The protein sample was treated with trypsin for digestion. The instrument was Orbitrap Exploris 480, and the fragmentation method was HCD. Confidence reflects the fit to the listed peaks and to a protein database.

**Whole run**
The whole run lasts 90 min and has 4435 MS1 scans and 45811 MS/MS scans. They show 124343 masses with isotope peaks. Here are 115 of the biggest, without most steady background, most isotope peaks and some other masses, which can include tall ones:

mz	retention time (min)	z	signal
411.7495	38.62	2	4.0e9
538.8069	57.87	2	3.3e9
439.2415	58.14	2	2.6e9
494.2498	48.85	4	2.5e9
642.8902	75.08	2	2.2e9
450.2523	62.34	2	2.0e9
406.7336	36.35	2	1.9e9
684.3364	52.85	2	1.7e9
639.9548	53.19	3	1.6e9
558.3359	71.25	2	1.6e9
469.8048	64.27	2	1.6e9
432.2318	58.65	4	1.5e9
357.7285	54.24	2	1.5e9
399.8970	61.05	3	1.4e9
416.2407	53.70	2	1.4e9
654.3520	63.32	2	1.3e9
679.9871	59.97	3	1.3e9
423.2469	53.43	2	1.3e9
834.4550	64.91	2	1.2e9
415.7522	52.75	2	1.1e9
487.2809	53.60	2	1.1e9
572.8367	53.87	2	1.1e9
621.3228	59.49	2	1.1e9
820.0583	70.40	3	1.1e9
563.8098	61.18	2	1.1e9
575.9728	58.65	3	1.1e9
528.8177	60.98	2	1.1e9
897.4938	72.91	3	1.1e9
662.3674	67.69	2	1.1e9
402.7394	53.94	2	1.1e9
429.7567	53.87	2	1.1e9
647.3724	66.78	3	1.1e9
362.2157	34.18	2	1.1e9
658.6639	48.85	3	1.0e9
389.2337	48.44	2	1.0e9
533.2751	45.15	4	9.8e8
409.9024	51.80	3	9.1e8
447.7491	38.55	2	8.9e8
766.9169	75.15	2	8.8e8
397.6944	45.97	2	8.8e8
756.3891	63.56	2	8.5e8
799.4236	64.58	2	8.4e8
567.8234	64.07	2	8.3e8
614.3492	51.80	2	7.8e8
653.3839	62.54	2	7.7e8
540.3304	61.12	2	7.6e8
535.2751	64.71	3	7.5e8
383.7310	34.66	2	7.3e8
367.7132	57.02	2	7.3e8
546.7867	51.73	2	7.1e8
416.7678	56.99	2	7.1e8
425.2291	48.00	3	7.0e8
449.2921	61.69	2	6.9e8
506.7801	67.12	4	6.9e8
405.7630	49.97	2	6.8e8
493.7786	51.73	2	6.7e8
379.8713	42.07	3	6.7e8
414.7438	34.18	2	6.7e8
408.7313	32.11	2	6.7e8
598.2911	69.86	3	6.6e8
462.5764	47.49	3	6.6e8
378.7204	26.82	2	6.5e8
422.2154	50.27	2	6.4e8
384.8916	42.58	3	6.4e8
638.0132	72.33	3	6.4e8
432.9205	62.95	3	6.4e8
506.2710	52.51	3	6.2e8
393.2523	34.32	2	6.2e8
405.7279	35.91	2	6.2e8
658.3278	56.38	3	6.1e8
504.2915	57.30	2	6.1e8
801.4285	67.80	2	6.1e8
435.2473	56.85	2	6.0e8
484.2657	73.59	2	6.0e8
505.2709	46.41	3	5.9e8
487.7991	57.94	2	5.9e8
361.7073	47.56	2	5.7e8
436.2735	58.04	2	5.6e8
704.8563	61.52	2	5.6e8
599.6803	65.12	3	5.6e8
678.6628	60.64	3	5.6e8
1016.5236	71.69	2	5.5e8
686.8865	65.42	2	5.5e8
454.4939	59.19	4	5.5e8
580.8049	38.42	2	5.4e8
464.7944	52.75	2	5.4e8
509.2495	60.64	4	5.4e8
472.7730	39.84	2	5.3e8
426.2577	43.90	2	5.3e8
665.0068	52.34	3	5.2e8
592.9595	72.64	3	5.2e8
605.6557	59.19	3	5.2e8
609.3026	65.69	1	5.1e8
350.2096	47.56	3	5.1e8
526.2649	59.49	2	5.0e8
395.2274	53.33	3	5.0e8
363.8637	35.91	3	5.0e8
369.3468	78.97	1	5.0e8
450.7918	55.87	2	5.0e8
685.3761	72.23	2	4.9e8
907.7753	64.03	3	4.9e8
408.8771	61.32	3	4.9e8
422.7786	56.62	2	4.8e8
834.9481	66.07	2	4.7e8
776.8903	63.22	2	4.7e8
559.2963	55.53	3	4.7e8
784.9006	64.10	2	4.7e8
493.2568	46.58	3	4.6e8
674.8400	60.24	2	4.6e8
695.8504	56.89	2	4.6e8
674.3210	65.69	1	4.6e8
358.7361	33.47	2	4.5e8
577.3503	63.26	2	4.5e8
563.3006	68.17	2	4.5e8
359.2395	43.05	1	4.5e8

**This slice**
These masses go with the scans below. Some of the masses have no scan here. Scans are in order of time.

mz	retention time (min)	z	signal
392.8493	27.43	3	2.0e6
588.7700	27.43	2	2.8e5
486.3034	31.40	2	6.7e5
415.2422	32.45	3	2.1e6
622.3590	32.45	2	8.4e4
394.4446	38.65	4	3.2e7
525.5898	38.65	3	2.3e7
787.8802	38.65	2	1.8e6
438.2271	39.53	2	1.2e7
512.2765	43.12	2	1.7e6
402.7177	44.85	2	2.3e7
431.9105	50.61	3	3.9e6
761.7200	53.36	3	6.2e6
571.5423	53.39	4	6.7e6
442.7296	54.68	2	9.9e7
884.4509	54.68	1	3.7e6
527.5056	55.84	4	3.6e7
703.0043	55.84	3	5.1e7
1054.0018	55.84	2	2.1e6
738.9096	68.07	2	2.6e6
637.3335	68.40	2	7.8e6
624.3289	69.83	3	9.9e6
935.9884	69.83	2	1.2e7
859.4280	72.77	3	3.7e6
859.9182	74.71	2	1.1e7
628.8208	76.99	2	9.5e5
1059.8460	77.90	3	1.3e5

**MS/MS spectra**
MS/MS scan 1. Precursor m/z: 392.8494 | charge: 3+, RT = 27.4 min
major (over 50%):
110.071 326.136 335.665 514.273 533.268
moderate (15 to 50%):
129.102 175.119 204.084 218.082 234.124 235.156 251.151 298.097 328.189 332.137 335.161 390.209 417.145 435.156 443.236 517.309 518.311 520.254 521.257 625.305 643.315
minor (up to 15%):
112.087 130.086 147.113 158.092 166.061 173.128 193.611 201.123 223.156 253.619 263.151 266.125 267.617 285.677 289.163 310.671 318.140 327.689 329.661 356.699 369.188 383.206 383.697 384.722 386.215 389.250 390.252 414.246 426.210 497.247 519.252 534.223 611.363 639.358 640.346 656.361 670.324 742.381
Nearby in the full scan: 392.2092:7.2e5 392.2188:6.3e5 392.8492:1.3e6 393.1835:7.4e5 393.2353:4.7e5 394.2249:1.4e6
Annotated peaks: {"175.119": "y1", "289.163": "y2", "386.215": "y3", "193.611": "y3(2+)", "443.236": "y4", "514.273": "y5", "643.315": "y6", "742.381": "y7", "298.097": "b2", "435.156": "b3", "218.082": "b3(2+)", "534.223": "b4", "267.617": "b4(2+)", "332.137": "b5(2+)", "158.092": "y1-NH3", "369.188": "y3-NH3", "426.210": "y4-NH3", "497.247": "y5-NH3", "625.305": "y6-H2O", "417.145": "b3-H2O", "110.071": "immonium H", "112.087": "immonium R-NH3"}
Candidates:
1. HC(cam)HVEAGPNR (99%)

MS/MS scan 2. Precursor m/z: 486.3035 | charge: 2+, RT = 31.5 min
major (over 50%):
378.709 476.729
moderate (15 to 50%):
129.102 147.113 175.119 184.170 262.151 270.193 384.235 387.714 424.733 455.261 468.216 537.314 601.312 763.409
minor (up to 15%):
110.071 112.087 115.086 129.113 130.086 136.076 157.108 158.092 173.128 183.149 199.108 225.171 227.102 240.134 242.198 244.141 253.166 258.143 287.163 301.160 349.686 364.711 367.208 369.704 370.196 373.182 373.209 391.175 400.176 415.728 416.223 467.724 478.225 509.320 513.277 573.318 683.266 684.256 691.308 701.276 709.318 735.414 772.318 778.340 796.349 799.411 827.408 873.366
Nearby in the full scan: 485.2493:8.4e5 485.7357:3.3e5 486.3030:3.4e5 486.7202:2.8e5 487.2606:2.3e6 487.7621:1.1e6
Annotated peaks: {"147.113": "y1", "270.193": "b2", "513.277": "b4", "129.102": "y1-H2O", "130.086": "y1-NH3", "253.166": "b2-NH3", "367.208": "b3-H2O", "129.113": "a1", "242.198": "a2", "112.087": "immonium R-NH3"}
Candidates:
1. RLDQAIKK (90%)

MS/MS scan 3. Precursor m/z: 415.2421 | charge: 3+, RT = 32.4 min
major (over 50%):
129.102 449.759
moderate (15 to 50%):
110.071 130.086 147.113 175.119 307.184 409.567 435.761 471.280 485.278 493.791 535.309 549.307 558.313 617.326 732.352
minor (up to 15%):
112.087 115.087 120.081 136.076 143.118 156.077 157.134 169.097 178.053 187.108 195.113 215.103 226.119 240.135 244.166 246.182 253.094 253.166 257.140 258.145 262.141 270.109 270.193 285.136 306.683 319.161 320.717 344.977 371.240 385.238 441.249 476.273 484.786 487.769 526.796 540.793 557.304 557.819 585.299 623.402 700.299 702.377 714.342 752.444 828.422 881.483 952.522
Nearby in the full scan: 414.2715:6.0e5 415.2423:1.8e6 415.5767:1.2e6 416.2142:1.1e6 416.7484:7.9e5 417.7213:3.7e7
Annotated peaks: {"147.113": "y1", "487.769": "y8(2+)", "270.193": "b2", "371.240": "b3", "320.717": "b5(2+)", "385.238": "b6(2+)", "449.759": "b7(2+)", "485.278": "b8(2+)", "549.307": "b9(2+)", "129.102": "y1-H2O", "130.086": "y1-NH3", "258.145": "y2-NH3", "557.304": "y9-NH3(2+)", "253.166": "b2-NH3", "623.402": "b5-NH3", "752.444": "b6-NH3", "881.483": "b7-NH3", "441.249": "b7-NH3(2+)", "952.522": "b8-NH3", "476.273": "b8-H2O(2+)", "540.793": "b9-NH3(2+)", "409.567": "precursor-NH3(3+)", "112.087": "immonium R-NH3"}
Candidates:
1. IRTLREEAQK (99%)

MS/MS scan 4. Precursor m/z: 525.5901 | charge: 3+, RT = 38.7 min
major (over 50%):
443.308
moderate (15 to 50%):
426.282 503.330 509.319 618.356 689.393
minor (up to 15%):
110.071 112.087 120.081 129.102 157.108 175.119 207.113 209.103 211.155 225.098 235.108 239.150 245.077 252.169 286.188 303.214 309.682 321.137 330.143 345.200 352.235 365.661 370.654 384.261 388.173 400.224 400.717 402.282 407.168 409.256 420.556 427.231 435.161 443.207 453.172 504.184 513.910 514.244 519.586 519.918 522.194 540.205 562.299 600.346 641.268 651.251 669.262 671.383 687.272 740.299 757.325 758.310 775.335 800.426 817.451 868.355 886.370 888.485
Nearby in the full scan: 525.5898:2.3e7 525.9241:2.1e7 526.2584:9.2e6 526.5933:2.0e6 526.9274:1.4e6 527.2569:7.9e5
Annotated peaks: {"175.119": "y1", "303.214": "y2", "402.282": "y3", "503.330": "y4", "252.169": "y4(2+)", "618.356": "y5", "309.682": "y5(2+)", "689.393": "y6", "345.200": "y6(2+)", "817.451": "y7", "888.485": "y8", "420.556": "y11(3+)", "245.077": "b2", "453.172": "b4", "540.205": "b5", "687.272": "b6", "758.310": "b7", "886.370": "b8", "157.108": "y1-H2O", "286.188": "y2-NH3", "600.346": "y5-H2O", "671.383": "y6-H2O", "800.426": "y7-NH3", "400.224": "y7-H2O(2+)", "400.717": "y7-NH3(2+)", "435.161": "b4-H2O", "522.194": "b5-H2O", "669.262": "b6-H2O", "740.299": "b7-H2O", "370.654": "b7-H2O(2+)", "868.355": "b8-H2O", "519.586": "precursor-H2O(3+)", "519.918": "precursor-NH3(3+)", "207.113": "SF-CO internal", "209.103": "AH internal", "225.098": "HS internal", "235.108": "SF internal", "443.207": "AHSF internal", "110.071": "immonium H", "112.087": "immonium R-NH3", "120.081": "immonium F"}
Candidates:
1. EDAHSFAQADTVKR (99%)

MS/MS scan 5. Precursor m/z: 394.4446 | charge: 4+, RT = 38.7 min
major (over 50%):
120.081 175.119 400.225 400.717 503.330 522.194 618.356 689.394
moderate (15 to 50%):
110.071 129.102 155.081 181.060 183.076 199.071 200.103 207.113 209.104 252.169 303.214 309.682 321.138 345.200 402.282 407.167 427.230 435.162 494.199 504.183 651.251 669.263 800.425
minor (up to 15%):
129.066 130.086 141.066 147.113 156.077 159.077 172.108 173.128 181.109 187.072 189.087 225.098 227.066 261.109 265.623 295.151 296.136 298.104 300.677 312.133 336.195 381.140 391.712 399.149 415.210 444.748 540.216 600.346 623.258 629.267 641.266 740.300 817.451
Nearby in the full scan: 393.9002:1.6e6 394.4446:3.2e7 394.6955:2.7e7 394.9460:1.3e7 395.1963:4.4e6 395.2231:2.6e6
The same neutral mass as scan 4, in a different charge state and at about the same time. The peaks in common include that scan's y3, y4, y4(2+), y5, y5(2+), y6, y6(2+) and y7.
Annotated peaks: {"175.119": "y1", "303.214": "y2", "402.282": "y3", "503.330": "y4", "252.169": "y4(2+)", "618.356": "y5", "309.682": "y5(2+)", "689.394": "y6", "345.200": "y6(2+)", "817.451": "y7", "444.748": "y8(2+)", "600.346": "y5-H2O", "300.677": "y5-H2O(2+)", "336.195": "y6-H2O(2+)", "800.425": "y7-NH3", "400.225": "y7-H2O(2+)", "400.717": "y7-NH3(2+)", "227.066": "b2-H2O", "298.104": "b3-H2O", "435.162": "b4-H2O", "522.194": "b5-H2O", "669.263": "b6-H2O", "740.300": "b7-H2O", "159.077": "DA-CO internal", "172.108": "AQ-CO internal", "181.109": "AH-CO internal", "187.072": "DA internal", "200.103": "AQ internal", "209.104": "AH internal", "225.098": "HS internal", "296.136": "AHS internal", "110.071": "immonium H", "120.081": "immonium F"}
Candidates:
1. EDAHSFAQADTVKR (99%)

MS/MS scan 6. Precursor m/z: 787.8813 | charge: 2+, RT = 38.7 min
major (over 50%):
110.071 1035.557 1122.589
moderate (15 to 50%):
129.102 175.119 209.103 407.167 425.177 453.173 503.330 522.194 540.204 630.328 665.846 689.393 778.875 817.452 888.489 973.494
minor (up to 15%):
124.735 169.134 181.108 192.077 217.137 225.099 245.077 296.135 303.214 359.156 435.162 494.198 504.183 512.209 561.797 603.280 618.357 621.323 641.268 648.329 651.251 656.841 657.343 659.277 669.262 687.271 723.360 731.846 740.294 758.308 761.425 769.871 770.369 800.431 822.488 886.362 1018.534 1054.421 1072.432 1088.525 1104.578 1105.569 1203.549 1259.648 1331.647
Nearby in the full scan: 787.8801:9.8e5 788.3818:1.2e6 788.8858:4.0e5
The same neutral mass as scan 4, at another charge and at about the same time. The peaks in common include scan 4's b8, y1, y2, y4, y5, y6, y7 and y8.
Annotated peaks: {"175.119": "y1", "303.214": "y2", "503.330": "y4", "618.357": "y5", "689.393": "y6", "817.452": "y7", "888.489": "y8", "1035.557": "y9", "1122.589": "y10", "561.797": "y10(2+)", "1259.648": "y11", "630.328": "y11(2+)", "665.846": "y12(2+)", "723.360": "y13(2+)", "245.077": "b2", "453.173": "b4", "540.204": "b5", "687.271": "b6", "758.308": "b7", "886.362": "b8", "1072.432": "b10", "800.431": "y7-NH3", "1018.534": "y9-NH3", "1104.578": "y10-H2O", "1105.569": "y10-NH3", "621.323": "y11-H2O(2+)", "656.841": "y12-H2O(2+)", "435.162": "b4-H2O", "522.194": "b5-H2O", "669.262": "b6-H2O", "740.294": "b7-H2O", "1054.421": "b10-H2O", "425.177": "a4", "512.209": "a5", "659.277": "a6", "778.875": "precursor-H2O(2+)", "181.108": "AH-CO internal", "209.103": "AH internal", "225.099": "HS internal", "296.135": "AHS internal", "110.071": "immonium H", "657.343": "y12-H2O(2+) iso1"}
Candidates:
1. EDAHSFAQADTVKR (99%)

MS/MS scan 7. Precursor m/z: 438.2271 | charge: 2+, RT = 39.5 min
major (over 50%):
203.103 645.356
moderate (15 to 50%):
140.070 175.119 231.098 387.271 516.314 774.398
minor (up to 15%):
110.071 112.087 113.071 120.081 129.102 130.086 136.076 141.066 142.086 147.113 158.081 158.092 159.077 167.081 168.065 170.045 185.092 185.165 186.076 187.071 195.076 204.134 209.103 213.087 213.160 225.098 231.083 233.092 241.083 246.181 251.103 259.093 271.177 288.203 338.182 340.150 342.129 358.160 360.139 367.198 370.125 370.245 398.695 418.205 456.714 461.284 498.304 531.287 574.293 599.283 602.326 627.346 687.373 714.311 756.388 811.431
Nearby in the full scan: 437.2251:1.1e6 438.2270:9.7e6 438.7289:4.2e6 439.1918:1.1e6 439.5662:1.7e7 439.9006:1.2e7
Annotated peaks: {"175.119": "y1", "288.203": "y2", "387.271": "y3", "516.314": "y4", "645.356": "y5", "774.398": "y6", "231.098": "b2", "360.139": "b3", "158.092": "y1-NH3", "271.177": "y2-NH3", "370.245": "y3-NH3", "498.304": "y4-H2O", "627.346": "y5-H2O", "756.388": "y6-H2O", "213.087": "b2-H2O", "342.129": "b3-H2O", "203.103": "a2", "185.165": "VL-CO internal", "213.160": "VL internal", "241.083": "EE-H2O internal", "259.093": "EE internal", "340.150": "EEV-H2O internal", "358.160": "EEV internal", "112.087": "immonium R-NH3"}
Candidates:
1. TEEEVLR (98%)

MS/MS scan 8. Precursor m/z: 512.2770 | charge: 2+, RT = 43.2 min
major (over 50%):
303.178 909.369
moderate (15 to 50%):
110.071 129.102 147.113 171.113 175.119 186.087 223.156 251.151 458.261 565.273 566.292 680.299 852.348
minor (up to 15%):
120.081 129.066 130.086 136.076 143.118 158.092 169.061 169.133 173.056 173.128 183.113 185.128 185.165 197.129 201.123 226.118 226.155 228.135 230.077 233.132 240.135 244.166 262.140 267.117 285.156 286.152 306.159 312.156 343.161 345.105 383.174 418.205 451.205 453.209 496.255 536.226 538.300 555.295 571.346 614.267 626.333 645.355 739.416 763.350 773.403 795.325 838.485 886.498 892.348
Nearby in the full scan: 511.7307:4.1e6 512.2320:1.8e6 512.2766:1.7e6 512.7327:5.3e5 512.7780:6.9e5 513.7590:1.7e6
Annotated peaks: {"147.113": "y1", "262.140": "y2", "458.261": "y4", "571.346": "y5", "773.403": "y7", "251.151": "b2", "453.209": "b4", "566.292": "b5", "129.102": "y1-H2O", "130.086": "y1-NH3", "223.156": "a2", "538.300": "a5", "312.156": "PVD internal", "110.071": "immonium H"}
Candidates:
1. HLSDIPVDK (99%)
Probable co-eluting peptide: LGGDDFDQR/2 at m/z 511.73, with b2 171.113, y1 175.119, b3 228.135, y2 303.178, b4 343.161, y3 418.205, y4 565.273, y5 680.299, y6 795.325, y7 852.348, y8 909.369

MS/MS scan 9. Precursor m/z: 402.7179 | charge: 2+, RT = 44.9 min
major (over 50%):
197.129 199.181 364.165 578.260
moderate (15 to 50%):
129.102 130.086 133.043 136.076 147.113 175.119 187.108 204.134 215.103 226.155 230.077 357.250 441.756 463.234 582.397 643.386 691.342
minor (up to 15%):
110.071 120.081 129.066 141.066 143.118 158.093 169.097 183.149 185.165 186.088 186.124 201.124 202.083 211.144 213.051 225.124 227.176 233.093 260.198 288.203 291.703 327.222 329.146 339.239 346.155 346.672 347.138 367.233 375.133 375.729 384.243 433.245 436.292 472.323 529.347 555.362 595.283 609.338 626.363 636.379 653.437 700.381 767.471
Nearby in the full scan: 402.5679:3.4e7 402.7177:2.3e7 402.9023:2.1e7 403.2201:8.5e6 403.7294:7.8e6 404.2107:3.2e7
Annotated peaks: {"147.113": "y1", "204.134": "y2", "364.165": "y3", "463.234": "y4", "578.260": "y5", "691.342": "y6", "227.176": "b2", "129.102": "y1-H2O", "130.086": "y1-NH3", "186.124": "y2-H2O", "187.108": "y2-NH3", "346.155": "y3-H2O", "347.138": "y3-NH3", "199.181": "a2", "215.103": "DV internal", "375.133": "DVC(cam) internal", "133.043": "immonium C(cam)"}
Candidates:
1. LIDVC(cam)GK (98%)

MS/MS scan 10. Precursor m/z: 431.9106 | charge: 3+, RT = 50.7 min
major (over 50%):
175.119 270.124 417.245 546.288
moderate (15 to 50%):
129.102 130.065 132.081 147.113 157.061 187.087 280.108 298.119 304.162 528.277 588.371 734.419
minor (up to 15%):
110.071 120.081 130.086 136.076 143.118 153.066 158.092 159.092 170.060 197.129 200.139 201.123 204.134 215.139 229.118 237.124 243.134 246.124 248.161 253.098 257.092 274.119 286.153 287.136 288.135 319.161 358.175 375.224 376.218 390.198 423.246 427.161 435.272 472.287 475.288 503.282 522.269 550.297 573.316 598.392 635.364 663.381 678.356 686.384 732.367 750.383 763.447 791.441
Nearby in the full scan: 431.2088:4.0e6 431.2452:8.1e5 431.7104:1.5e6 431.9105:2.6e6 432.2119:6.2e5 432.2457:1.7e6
Annotated peaks: {"147.113": "y1", "204.134": "y2", "319.161": "y3", "390.198": "y4", "503.282": "y5", "522.269": "b4", "678.356": "b6", "791.441": "b7", "129.102": "y1-H2O", "130.086": "y1-NH3", "187.087": "y4-NH3(2+)", "763.447": "a7", "136.076": "immonium Y"}
Candidates:
1. TRYTVGLIADGK (90%)

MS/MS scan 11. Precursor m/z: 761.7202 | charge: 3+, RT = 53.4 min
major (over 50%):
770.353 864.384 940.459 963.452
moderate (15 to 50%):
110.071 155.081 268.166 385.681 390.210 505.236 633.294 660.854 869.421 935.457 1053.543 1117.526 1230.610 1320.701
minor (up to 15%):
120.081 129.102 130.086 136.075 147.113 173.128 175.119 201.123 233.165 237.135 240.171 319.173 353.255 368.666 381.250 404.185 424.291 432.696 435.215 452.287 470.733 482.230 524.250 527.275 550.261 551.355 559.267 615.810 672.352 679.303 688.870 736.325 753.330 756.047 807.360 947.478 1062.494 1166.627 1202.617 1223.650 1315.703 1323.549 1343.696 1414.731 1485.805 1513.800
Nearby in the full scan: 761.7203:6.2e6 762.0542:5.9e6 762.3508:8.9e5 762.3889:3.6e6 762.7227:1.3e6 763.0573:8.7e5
Annotated peaks: {"175.119": "y1", "319.173": "y3", "390.210": "y4", "505.236": "y5", "633.294": "y6", "770.353": "y7", "385.681": "y7(2+)", "869.421": "y8", "435.215": "y8(2+)", "940.459": "y9", "470.733": "y9(2+)", "1053.543": "y10", "527.275": "y10(2+)", "1166.627": "y11", "1223.650": "y12", "1320.701": "y13", "660.854": "y13(2+)", "550.261": "b4", "679.303": "b5", "736.325": "b6", "368.666": "b6(2+)", "807.360": "b7", "404.185": "b7(2+)", "864.384": "b8", "432.696": "b8(2+)", "963.452": "b9", "482.230": "b9(2+)", "1117.526": "b11", "559.267": "b11(2+)", "1230.610": "b12", "615.810": "b12(2+)", "1343.696": "b13", "672.352": "b13(2+)", "1414.731": "b14", "1513.800": "b15", "947.478": "b18(2+)", "753.330": "y7-NH3", "935.457": "a9", "1202.617": "a12", "1315.703": "a13", "1485.805": "a15", "756.047": "precursor-NH3(3+)", "155.081": "PG internal", "237.135": "VH internal", "268.166": "PGL internal", "381.250": "PGLI internal", "452.287": "PGLIA internal", "551.355": "PGLIAV internal", "110.071": "immonium H", "136.075": "immonium Y"}
Candidates:
1. RTYEEGAGVPGLIAVHQDASGR (99%)

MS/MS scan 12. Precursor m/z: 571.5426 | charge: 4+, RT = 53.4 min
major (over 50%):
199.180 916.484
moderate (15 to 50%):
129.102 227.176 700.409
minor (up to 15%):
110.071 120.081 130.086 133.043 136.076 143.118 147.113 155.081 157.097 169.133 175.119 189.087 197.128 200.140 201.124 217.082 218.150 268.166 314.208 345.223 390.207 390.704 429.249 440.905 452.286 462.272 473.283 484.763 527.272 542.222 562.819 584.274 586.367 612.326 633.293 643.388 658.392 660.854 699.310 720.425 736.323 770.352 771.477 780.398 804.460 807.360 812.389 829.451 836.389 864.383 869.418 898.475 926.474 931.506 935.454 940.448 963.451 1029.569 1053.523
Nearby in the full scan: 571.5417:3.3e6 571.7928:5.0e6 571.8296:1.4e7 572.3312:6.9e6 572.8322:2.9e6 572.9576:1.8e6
Same neutral mass as scan 11, in a different charge state and at about the same time. Shared peaks include that scan's y1, y4, y6, y7, y8, y9, y10(2+) and y13(2+).
Annotated peaks: {"175.119": "y1", "390.207": "y4", "633.293": "y6", "770.352": "y7", "869.418": "y8", "940.448": "y9", "527.272": "y10(2+)", "612.326": "y12(2+)", "660.854": "y13(2+)", "440.905": "y13(3+)", "736.323": "b6", "807.360": "b7", "864.383": "b8", "963.451": "b9", "836.389": "a8", "935.454": "a9", "110.071": "immonium H", "136.076": "immonium Y"}
Candidates:
1. RTYEEGAGVPGLIAVHQDASGR (99%)
Probable co-eluting peptide: IISEGGIGAGLR/2 at m/z 571.83, with b2 227.176, b3 314.208, y3 345.223, y5 473.283, y6 586.367, y7 643.388, y8 700.409, y9 829.451, y10 916.484, y11 1029.569

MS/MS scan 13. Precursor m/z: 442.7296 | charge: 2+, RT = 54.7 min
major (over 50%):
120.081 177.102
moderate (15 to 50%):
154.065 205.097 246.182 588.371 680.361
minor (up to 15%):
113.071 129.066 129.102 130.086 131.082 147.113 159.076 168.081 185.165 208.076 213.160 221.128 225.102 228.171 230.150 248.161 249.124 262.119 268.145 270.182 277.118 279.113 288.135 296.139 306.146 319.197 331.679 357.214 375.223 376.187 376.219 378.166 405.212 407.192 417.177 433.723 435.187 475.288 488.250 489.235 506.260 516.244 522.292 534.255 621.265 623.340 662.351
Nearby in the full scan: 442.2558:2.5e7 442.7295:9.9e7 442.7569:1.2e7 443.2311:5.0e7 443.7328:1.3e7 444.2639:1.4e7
Annotated peaks: {"147.113": "y1", "246.182": "y2", "375.223": "y3", "522.292": "y4", "623.340": "y5", "680.361": "y6", "205.097": "b2", "262.119": "b3", "129.102": "y1-H2O", "130.086": "y1-NH3", "228.171": "y2-H2O", "357.214": "y3-H2O", "662.351": "y6-H2O", "331.679": "y6-H2O(2+)", "405.212": "y7-H2O(2+)", "621.265": "b6-H2O", "177.102": "a2", "433.723": "precursor-H2O(2+)", "131.082": "GT-CO internal", "159.076": "GT internal", "221.128": "TF-CO internal", "249.124": "TF internal", "277.118": "FE internal", "288.135": "FGT-H2O internal", "306.146": "FGT internal", "376.187": "FEV internal", "378.166": "TFE internal", "435.187": "GTFE internal", "120.081": "immonium F"}
Candidates:
1. GFGTFEVK (99%)

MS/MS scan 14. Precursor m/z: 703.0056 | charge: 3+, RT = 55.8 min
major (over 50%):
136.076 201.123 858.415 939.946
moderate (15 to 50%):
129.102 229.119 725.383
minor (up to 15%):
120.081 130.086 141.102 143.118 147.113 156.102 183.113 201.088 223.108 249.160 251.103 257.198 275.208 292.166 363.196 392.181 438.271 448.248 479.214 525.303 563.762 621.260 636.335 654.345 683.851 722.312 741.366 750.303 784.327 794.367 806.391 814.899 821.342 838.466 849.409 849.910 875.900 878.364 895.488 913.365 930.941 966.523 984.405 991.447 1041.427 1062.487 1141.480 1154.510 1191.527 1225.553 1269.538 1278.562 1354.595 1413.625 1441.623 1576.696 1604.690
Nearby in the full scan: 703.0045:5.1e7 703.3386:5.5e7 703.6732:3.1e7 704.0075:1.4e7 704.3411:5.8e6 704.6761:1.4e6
Annotated peaks: {"147.113": "y1", "275.208": "y2", "438.271": "y3", "525.303": "y4", "654.345": "y5", "725.383": "y6", "363.196": "y6(2+)", "838.466": "y7", "895.488": "y8", "448.248": "y8(2+)", "966.523": "y9", "683.851": "y12(2+)", "741.366": "y13(2+)", "814.899": "y14(2+)", "858.415": "y15(2+)", "939.946": "y16(2+)", "229.119": "b2", "392.181": "b3", "479.214": "b4", "1141.480": "b9", "1269.538": "b11", "129.102": "y1-H2O", "130.086": "y1-NH3", "257.198": "y2-H2O", "636.335": "y5-H2O", "806.391": "y14-NH3(2+)", "849.409": "y15-H2O(2+)", "849.910": "y15-NH3(2+)", "930.941": "y16-H2O(2+)", "201.123": "a2", "201.088": "EA internal", "223.108": "YS-CO internal", "251.103": "YS internal", "292.166": "YK internal", "120.081": "immonium F", "136.076": "immonium Y"}
Candidates:
1. DLYSFDRDEAGLAESYKK (99%)

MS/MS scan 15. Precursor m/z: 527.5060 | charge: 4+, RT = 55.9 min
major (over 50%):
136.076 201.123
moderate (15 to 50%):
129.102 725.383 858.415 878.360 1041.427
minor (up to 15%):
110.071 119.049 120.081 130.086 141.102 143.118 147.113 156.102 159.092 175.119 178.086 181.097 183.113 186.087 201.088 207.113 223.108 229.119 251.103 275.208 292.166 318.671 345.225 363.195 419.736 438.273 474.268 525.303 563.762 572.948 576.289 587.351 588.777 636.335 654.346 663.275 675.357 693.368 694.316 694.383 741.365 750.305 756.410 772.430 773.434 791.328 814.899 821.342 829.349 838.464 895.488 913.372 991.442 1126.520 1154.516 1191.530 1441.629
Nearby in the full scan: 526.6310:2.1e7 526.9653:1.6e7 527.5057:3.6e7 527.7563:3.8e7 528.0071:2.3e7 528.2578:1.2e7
The same neutral mass as scan 14, at another charge and at about the same time. The peaks in common include that scan's y5, y6, y6(2+), y7, y8, y13(2+), y14(2+) and y15(2+).
Annotated peaks: {"147.113": "y1", "275.208": "y2", "438.273": "y3", "525.303": "y4", "654.346": "y5", "725.383": "y6", "363.195": "y6(2+)", "838.464": "y7", "419.736": "y7(2+)", "895.488": "y8", "741.365": "y13(2+)", "814.899": "y14(2+)", "858.415": "y15(2+)", "229.119": "b2", "129.102": "y1-H2O", "130.086": "y1-NH3", "636.335": "y5-H2O", "318.671": "y5-H2O(2+)", "201.123": "a2", "201.088": "EA internal", "223.108": "YS-CO internal", "251.103": "YS internal", "292.166": "YK internal", "120.081": "immonium F", "136.076": "immonium Y"}
Candidates:
1. DLYSFDRDEAGLAESYKK (99%)

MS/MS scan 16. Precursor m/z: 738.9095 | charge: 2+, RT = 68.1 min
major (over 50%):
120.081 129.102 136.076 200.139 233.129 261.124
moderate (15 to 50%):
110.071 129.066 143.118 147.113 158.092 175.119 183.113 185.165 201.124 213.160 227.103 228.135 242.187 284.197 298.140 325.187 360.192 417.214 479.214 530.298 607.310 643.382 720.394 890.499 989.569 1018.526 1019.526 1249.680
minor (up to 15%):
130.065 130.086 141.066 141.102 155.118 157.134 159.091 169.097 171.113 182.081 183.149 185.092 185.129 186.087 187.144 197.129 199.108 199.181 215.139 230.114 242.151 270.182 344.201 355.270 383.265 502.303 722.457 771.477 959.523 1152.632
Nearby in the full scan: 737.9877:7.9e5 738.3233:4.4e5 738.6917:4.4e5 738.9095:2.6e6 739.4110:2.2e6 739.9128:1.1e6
Annotated peaks: {"182.081": "y1", "479.214": "y4", "607.310": "y5", "720.394": "y6", "890.499": "y8", "989.569": "y9", "1152.632": "y10", "1249.680": "y11", "228.135": "b2", "325.187": "b3", "200.139": "a2", "270.182": "VGI internal", "284.197": "GIL internal", "298.140": "PEA internal", "355.270": "ILK internal", "360.192": "PYV internal", "383.265": "VGIL internal", "417.214": "PYVG internal", "530.298": "PYVGI internal", "643.382": "PYVGIL internal", "136.076": "immonium Y"}
Candidates:
1. NLPYVGILKPEAY (99%)

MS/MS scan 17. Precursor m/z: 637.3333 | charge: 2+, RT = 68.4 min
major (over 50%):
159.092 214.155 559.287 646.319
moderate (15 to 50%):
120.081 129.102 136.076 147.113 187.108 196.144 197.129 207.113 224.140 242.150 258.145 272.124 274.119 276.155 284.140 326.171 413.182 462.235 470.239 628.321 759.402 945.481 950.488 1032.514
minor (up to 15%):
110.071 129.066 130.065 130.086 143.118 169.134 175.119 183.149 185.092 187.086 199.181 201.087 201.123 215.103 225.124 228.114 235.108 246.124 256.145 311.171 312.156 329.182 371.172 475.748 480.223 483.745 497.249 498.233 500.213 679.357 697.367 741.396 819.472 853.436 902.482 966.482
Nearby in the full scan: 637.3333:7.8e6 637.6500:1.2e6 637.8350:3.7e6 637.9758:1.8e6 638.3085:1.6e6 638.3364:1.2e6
Annotated peaks: {"147.113": "y1", "276.155": "y2", "462.235": "y3", "559.287": "y4", "646.319": "y5", "759.402": "y6", "945.481": "y7", "1032.514": "y8", "242.150": "b2", "329.182": "b3", "129.102": "y1-H2O", "130.086": "y1-NH3", "258.145": "y2-H2O", "741.396": "y6-H2O", "224.140": "b2-H2O", "225.124": "b2-NH3", "311.171": "b3-H2O", "312.156": "b3-NH3", "497.249": "b4-H2O", "498.233": "b4-NH3", "697.367": "b6-H2O", "214.155": "a2", "628.321": "precursor-H2O(2+)", "185.092": "SP internal", "201.123": "LS internal", "246.124": "SW-CO internal", "256.145": "PW-CO internal", "274.119": "SW internal", "284.140": "PW internal", "371.172": "SPW internal", "413.182": "PWE internal", "500.213": "SPWE internal", "159.092": "immonium W"}
Candidates:
1. QLSWLSPWEK (99%)

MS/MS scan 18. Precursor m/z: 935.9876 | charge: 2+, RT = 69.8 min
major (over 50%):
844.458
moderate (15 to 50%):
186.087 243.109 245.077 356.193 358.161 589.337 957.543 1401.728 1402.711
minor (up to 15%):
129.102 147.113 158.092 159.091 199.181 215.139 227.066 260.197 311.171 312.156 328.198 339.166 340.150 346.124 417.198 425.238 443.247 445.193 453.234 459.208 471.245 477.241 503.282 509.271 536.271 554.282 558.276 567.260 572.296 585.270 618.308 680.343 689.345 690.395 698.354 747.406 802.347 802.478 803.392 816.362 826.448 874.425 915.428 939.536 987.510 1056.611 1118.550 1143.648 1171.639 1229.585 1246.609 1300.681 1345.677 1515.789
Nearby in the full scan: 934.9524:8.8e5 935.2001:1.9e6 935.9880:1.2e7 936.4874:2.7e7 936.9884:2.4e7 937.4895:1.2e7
Annotated peaks: {"147.113": "y1", "260.197": "y2", "503.282": "y4", "618.308": "y5", "689.345": "y6", "803.392": "y7", "874.425": "y8", "987.510": "y9", "1118.550": "y10", "1246.609": "y11", "1345.677": "y12", "1402.711": "y13", "1515.789": "y14", "186.087": "b2", "243.109": "b3", "356.193": "b4", "129.102": "y1-H2O", "1229.585": "y11-NH3", "339.166": "b4-NH3", "509.271": "b6-NH3", "158.092": "a2", "328.198": "a4"}
Candidates:
1. NAGLLGVQMLANADDQLK (99%)

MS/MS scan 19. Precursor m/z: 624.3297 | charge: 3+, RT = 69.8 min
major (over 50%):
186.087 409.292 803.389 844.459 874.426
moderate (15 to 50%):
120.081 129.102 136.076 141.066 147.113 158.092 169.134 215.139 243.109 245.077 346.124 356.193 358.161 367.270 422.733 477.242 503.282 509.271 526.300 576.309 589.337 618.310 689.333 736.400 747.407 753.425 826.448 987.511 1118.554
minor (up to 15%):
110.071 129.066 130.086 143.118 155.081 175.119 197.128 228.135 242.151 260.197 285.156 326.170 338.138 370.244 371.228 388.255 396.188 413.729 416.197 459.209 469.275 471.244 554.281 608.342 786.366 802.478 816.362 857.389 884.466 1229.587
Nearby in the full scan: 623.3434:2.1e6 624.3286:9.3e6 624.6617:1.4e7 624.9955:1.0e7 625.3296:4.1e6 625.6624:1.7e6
The same neutral mass as scan 18, at another charge and at about the same time. The peaks in common include that scan's y1, y2, y4, y5, y7, y8, y9 and y10.
Annotated peaks: {"147.113": "y1", "260.197": "y2", "388.255": "y3", "503.282": "y4", "618.310": "y5", "803.389": "y7", "874.426": "y8", "987.511": "y9", "1118.554": "y10", "186.087": "b2", "243.109": "b3", "356.193": "b4", "469.275": "b5", "526.300": "b6", "753.425": "b8", "884.466": "b9", "129.102": "y1-H2O", "130.086": "y1-NH3", "370.244": "y3-H2O", "371.228": "y3-NH3", "786.366": "y7-NH3", "1229.587": "y11-NH3", "509.271": "b6-NH3", "608.342": "b7-NH3", "736.400": "b8-NH3", "158.092": "a2", "129.066": "AG internal", "228.135": "VQ internal", "242.151": "QL internal", "285.156": "GVQ internal", "416.197": "GVQM internal"}
Candidates:
1. NAGLLGVQMLANADDQLK (99%)

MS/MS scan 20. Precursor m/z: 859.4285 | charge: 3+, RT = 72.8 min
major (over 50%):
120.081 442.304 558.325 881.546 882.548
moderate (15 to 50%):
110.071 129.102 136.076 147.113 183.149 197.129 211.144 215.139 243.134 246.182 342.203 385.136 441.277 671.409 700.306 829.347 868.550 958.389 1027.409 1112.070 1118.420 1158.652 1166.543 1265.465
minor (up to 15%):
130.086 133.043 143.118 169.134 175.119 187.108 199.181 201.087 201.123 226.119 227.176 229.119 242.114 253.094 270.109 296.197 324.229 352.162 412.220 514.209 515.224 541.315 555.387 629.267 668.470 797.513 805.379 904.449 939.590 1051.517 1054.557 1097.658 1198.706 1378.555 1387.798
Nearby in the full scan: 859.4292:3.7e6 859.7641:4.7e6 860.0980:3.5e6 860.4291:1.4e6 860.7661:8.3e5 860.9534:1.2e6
Annotated peaks: {"147.113": "y1", "246.182": "y2", "442.304": "y4", "555.387": "y5", "668.470": "y6", "797.513": "y7", "868.550": "y8", "939.590": "y9", "1097.658": "y11", "1198.706": "y12", "253.094": "b2", "352.162": "b3", "515.224": "b4", "629.267": "b5", "700.306": "b6", "829.347": "b7", "958.389": "b8", "1118.420": "b9", "129.102": "y1-H2O", "130.086": "y1-NH3", "296.197": "PVV internal", "324.229": "LIP internal", "110.071": "immonium H", "120.081": "immonium F", "133.043": "immonium C(cam)", "136.076": "immonium Y"}
Candidates:
1. HDVYNAEEC(cam)FLTGTAAELIPVVK (99%)

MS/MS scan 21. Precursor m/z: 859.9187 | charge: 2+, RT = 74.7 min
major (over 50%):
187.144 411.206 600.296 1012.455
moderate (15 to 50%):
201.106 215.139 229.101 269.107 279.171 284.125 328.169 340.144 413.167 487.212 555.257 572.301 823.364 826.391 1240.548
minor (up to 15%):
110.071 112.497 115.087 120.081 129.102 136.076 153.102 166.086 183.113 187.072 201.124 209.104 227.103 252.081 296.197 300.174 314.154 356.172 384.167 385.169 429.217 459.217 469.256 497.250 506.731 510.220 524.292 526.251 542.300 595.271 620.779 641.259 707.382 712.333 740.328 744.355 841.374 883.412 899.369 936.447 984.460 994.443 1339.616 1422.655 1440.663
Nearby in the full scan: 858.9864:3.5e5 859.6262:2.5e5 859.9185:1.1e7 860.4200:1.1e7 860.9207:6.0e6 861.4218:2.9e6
Annotated peaks: {"166.086": "y1", "279.171": "y2", "707.382": "y6", "269.107": "b2", "340.144": "b3", "487.212": "b4", "600.296": "b5", "826.391": "b7", "883.412": "b8", "1012.455": "b9", "506.731": "b9(2+)", "555.257": "b10(2+)", "1240.548": "b11", "620.779": "b11(2+)", "1339.616": "b12", "1440.663": "b13", "994.443": "b9-H2O", "1422.655": "b13-H2O", "459.217": "a4", "572.301": "a5", "984.460": "a9", "183.113": "VT-H2O internal", "187.072": "EG internal", "187.144": "TL-CO internal", "201.106": "PM-CO internal", "201.124": "VT internal", "209.104": "HA internal", "215.139": "TL internal", "227.103": "PE internal", "229.101": "PM internal", "284.125": "PEG internal", "328.169": "PMV internal", "356.172": "HAF internal", "413.167": "PEGE internal", "429.217": "PMVT internal", "469.256": "HAFL internal", "510.220": "PEGEP internal", "542.300": "PMVTL internal", "641.259": "PEGEPM internal", "110.071": "immonium H", "120.081": "immonium F"}
Candidates:
1. MHAFLPEGEPMVTLF (99%)

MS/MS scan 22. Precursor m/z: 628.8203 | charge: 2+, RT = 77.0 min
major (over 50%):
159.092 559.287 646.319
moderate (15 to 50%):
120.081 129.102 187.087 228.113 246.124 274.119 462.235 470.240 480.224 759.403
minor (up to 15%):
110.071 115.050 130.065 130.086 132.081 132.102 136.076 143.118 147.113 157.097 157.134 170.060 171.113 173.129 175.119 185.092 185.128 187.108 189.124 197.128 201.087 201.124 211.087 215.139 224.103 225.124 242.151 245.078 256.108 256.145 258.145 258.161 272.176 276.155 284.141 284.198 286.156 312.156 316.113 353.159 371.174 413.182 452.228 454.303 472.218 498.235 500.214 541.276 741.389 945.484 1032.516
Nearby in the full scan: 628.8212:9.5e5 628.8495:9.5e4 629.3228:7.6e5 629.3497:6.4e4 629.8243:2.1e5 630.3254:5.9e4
Against scan 17, the neutral mass is about 17.03 Da lighter. Shared peaks include scan 17's y1, y2, y3, y4, y5, y6, y7 and y8. Shifted by that mass: scan 17's b2 to 225.124, b3 to 312.156.
Annotated peaks: {"147.113": "y1", "276.155": "y2", "462.235": "y3", "559.287": "y4", "646.319": "y5", "759.403": "y6", "945.484": "y7", "1032.516": "y8", "225.124": "b2", "312.156": "b3", "498.235": "b4", "129.102": "y1-H2O", "130.086": "y1-NH3", "258.145": "y2-H2O", "541.276": "y4-H2O", "741.389": "y6-H2O", "480.224": "b4-H2O", "197.128": "a2", "470.240": "a4", "157.097": "SP-CO internal", "173.129": "LS-CO internal", "185.092": "SP internal", "201.124": "LS internal", "246.124": "SW-CO internal", "256.108": "SW-H2O internal", "256.145": "PW-CO internal", "274.119": "SW internal", "284.141": "PW internal", "353.159": "SPW-H2O internal", "371.174": "SPW internal", "413.182": "PWE internal", "500.214": "SPWE internal", "159.092": "immonium W"}
Candidates:
1. (pyro)-QLSWLSPWEK (99%)

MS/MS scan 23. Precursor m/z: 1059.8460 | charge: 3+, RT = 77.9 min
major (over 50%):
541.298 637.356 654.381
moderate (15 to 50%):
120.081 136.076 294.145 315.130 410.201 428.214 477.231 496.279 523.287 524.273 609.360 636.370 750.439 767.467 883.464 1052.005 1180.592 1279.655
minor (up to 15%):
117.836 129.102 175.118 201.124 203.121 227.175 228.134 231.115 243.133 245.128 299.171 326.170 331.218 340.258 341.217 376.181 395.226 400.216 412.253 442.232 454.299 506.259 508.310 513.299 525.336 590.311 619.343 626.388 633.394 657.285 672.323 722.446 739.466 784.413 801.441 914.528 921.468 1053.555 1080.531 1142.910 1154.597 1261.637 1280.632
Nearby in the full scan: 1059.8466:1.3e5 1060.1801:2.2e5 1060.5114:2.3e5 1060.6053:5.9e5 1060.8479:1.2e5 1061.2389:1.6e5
Annotated peaks: {"376.181": "y4", "477.231": "y5", "590.311": "y6", "1180.592": "y11", "1279.655": "y12", "201.124": "b2", "129.102": "y1-H2O", "1261.637": "y12-H2O", "120.081": "immonium F", "136.076": "immonium Y"}
Candidates:
1. ISLEDGTPIDMEAYYTVVTNDFLITGGDK (60%)
2. something unlisted (40%)

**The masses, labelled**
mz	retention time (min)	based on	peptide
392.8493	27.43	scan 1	HC(cam)HVEAGPNR
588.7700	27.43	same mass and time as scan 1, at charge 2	HC(cam)HVEAGPNR
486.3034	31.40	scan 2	RLDQAIKK
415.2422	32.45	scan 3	IRTLREEAQK
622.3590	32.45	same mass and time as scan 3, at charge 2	IRTLREEAQK
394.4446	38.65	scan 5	EDAHSFAQADTVKR
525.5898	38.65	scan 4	EDAHSFAQADTVKR
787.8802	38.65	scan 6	EDAHSFAQADTVKR
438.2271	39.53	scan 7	TEEEVLR
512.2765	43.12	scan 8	HLSDIPVDK
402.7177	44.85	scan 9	LIDVC(cam)GK
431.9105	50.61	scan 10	TRYTVGLIADGK
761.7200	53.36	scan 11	RTYEEGAGVPGLIAVHQDASGR
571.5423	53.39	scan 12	RTYEEGAGVPGLIAVHQDASGR
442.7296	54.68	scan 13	GFGTFEVK
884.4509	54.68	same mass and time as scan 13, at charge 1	GFGTFEVK
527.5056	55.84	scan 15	DLYSFDRDEAGLAESYKK
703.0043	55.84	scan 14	DLYSFDRDEAGLAESYKK
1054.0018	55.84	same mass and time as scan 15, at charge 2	DLYSFDRDEAGLAESYKK
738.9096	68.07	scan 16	NLPYVGILKPEAY
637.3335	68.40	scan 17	QLSWLSPWEK
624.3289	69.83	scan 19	NAGLLGVQMLANADDQLK
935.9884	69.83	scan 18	NAGLLGVQMLANADDQLK
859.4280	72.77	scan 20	HDVYNAEEC(cam)FLTGTAAELIPVVK
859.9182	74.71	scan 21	MHAFLPEGEPMVTLF
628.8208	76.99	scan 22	(pyro)-QLSWLSPWEK
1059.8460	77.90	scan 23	ISLEDGTPIDMEAYYTVVTNDFLITGGDK (uncertain)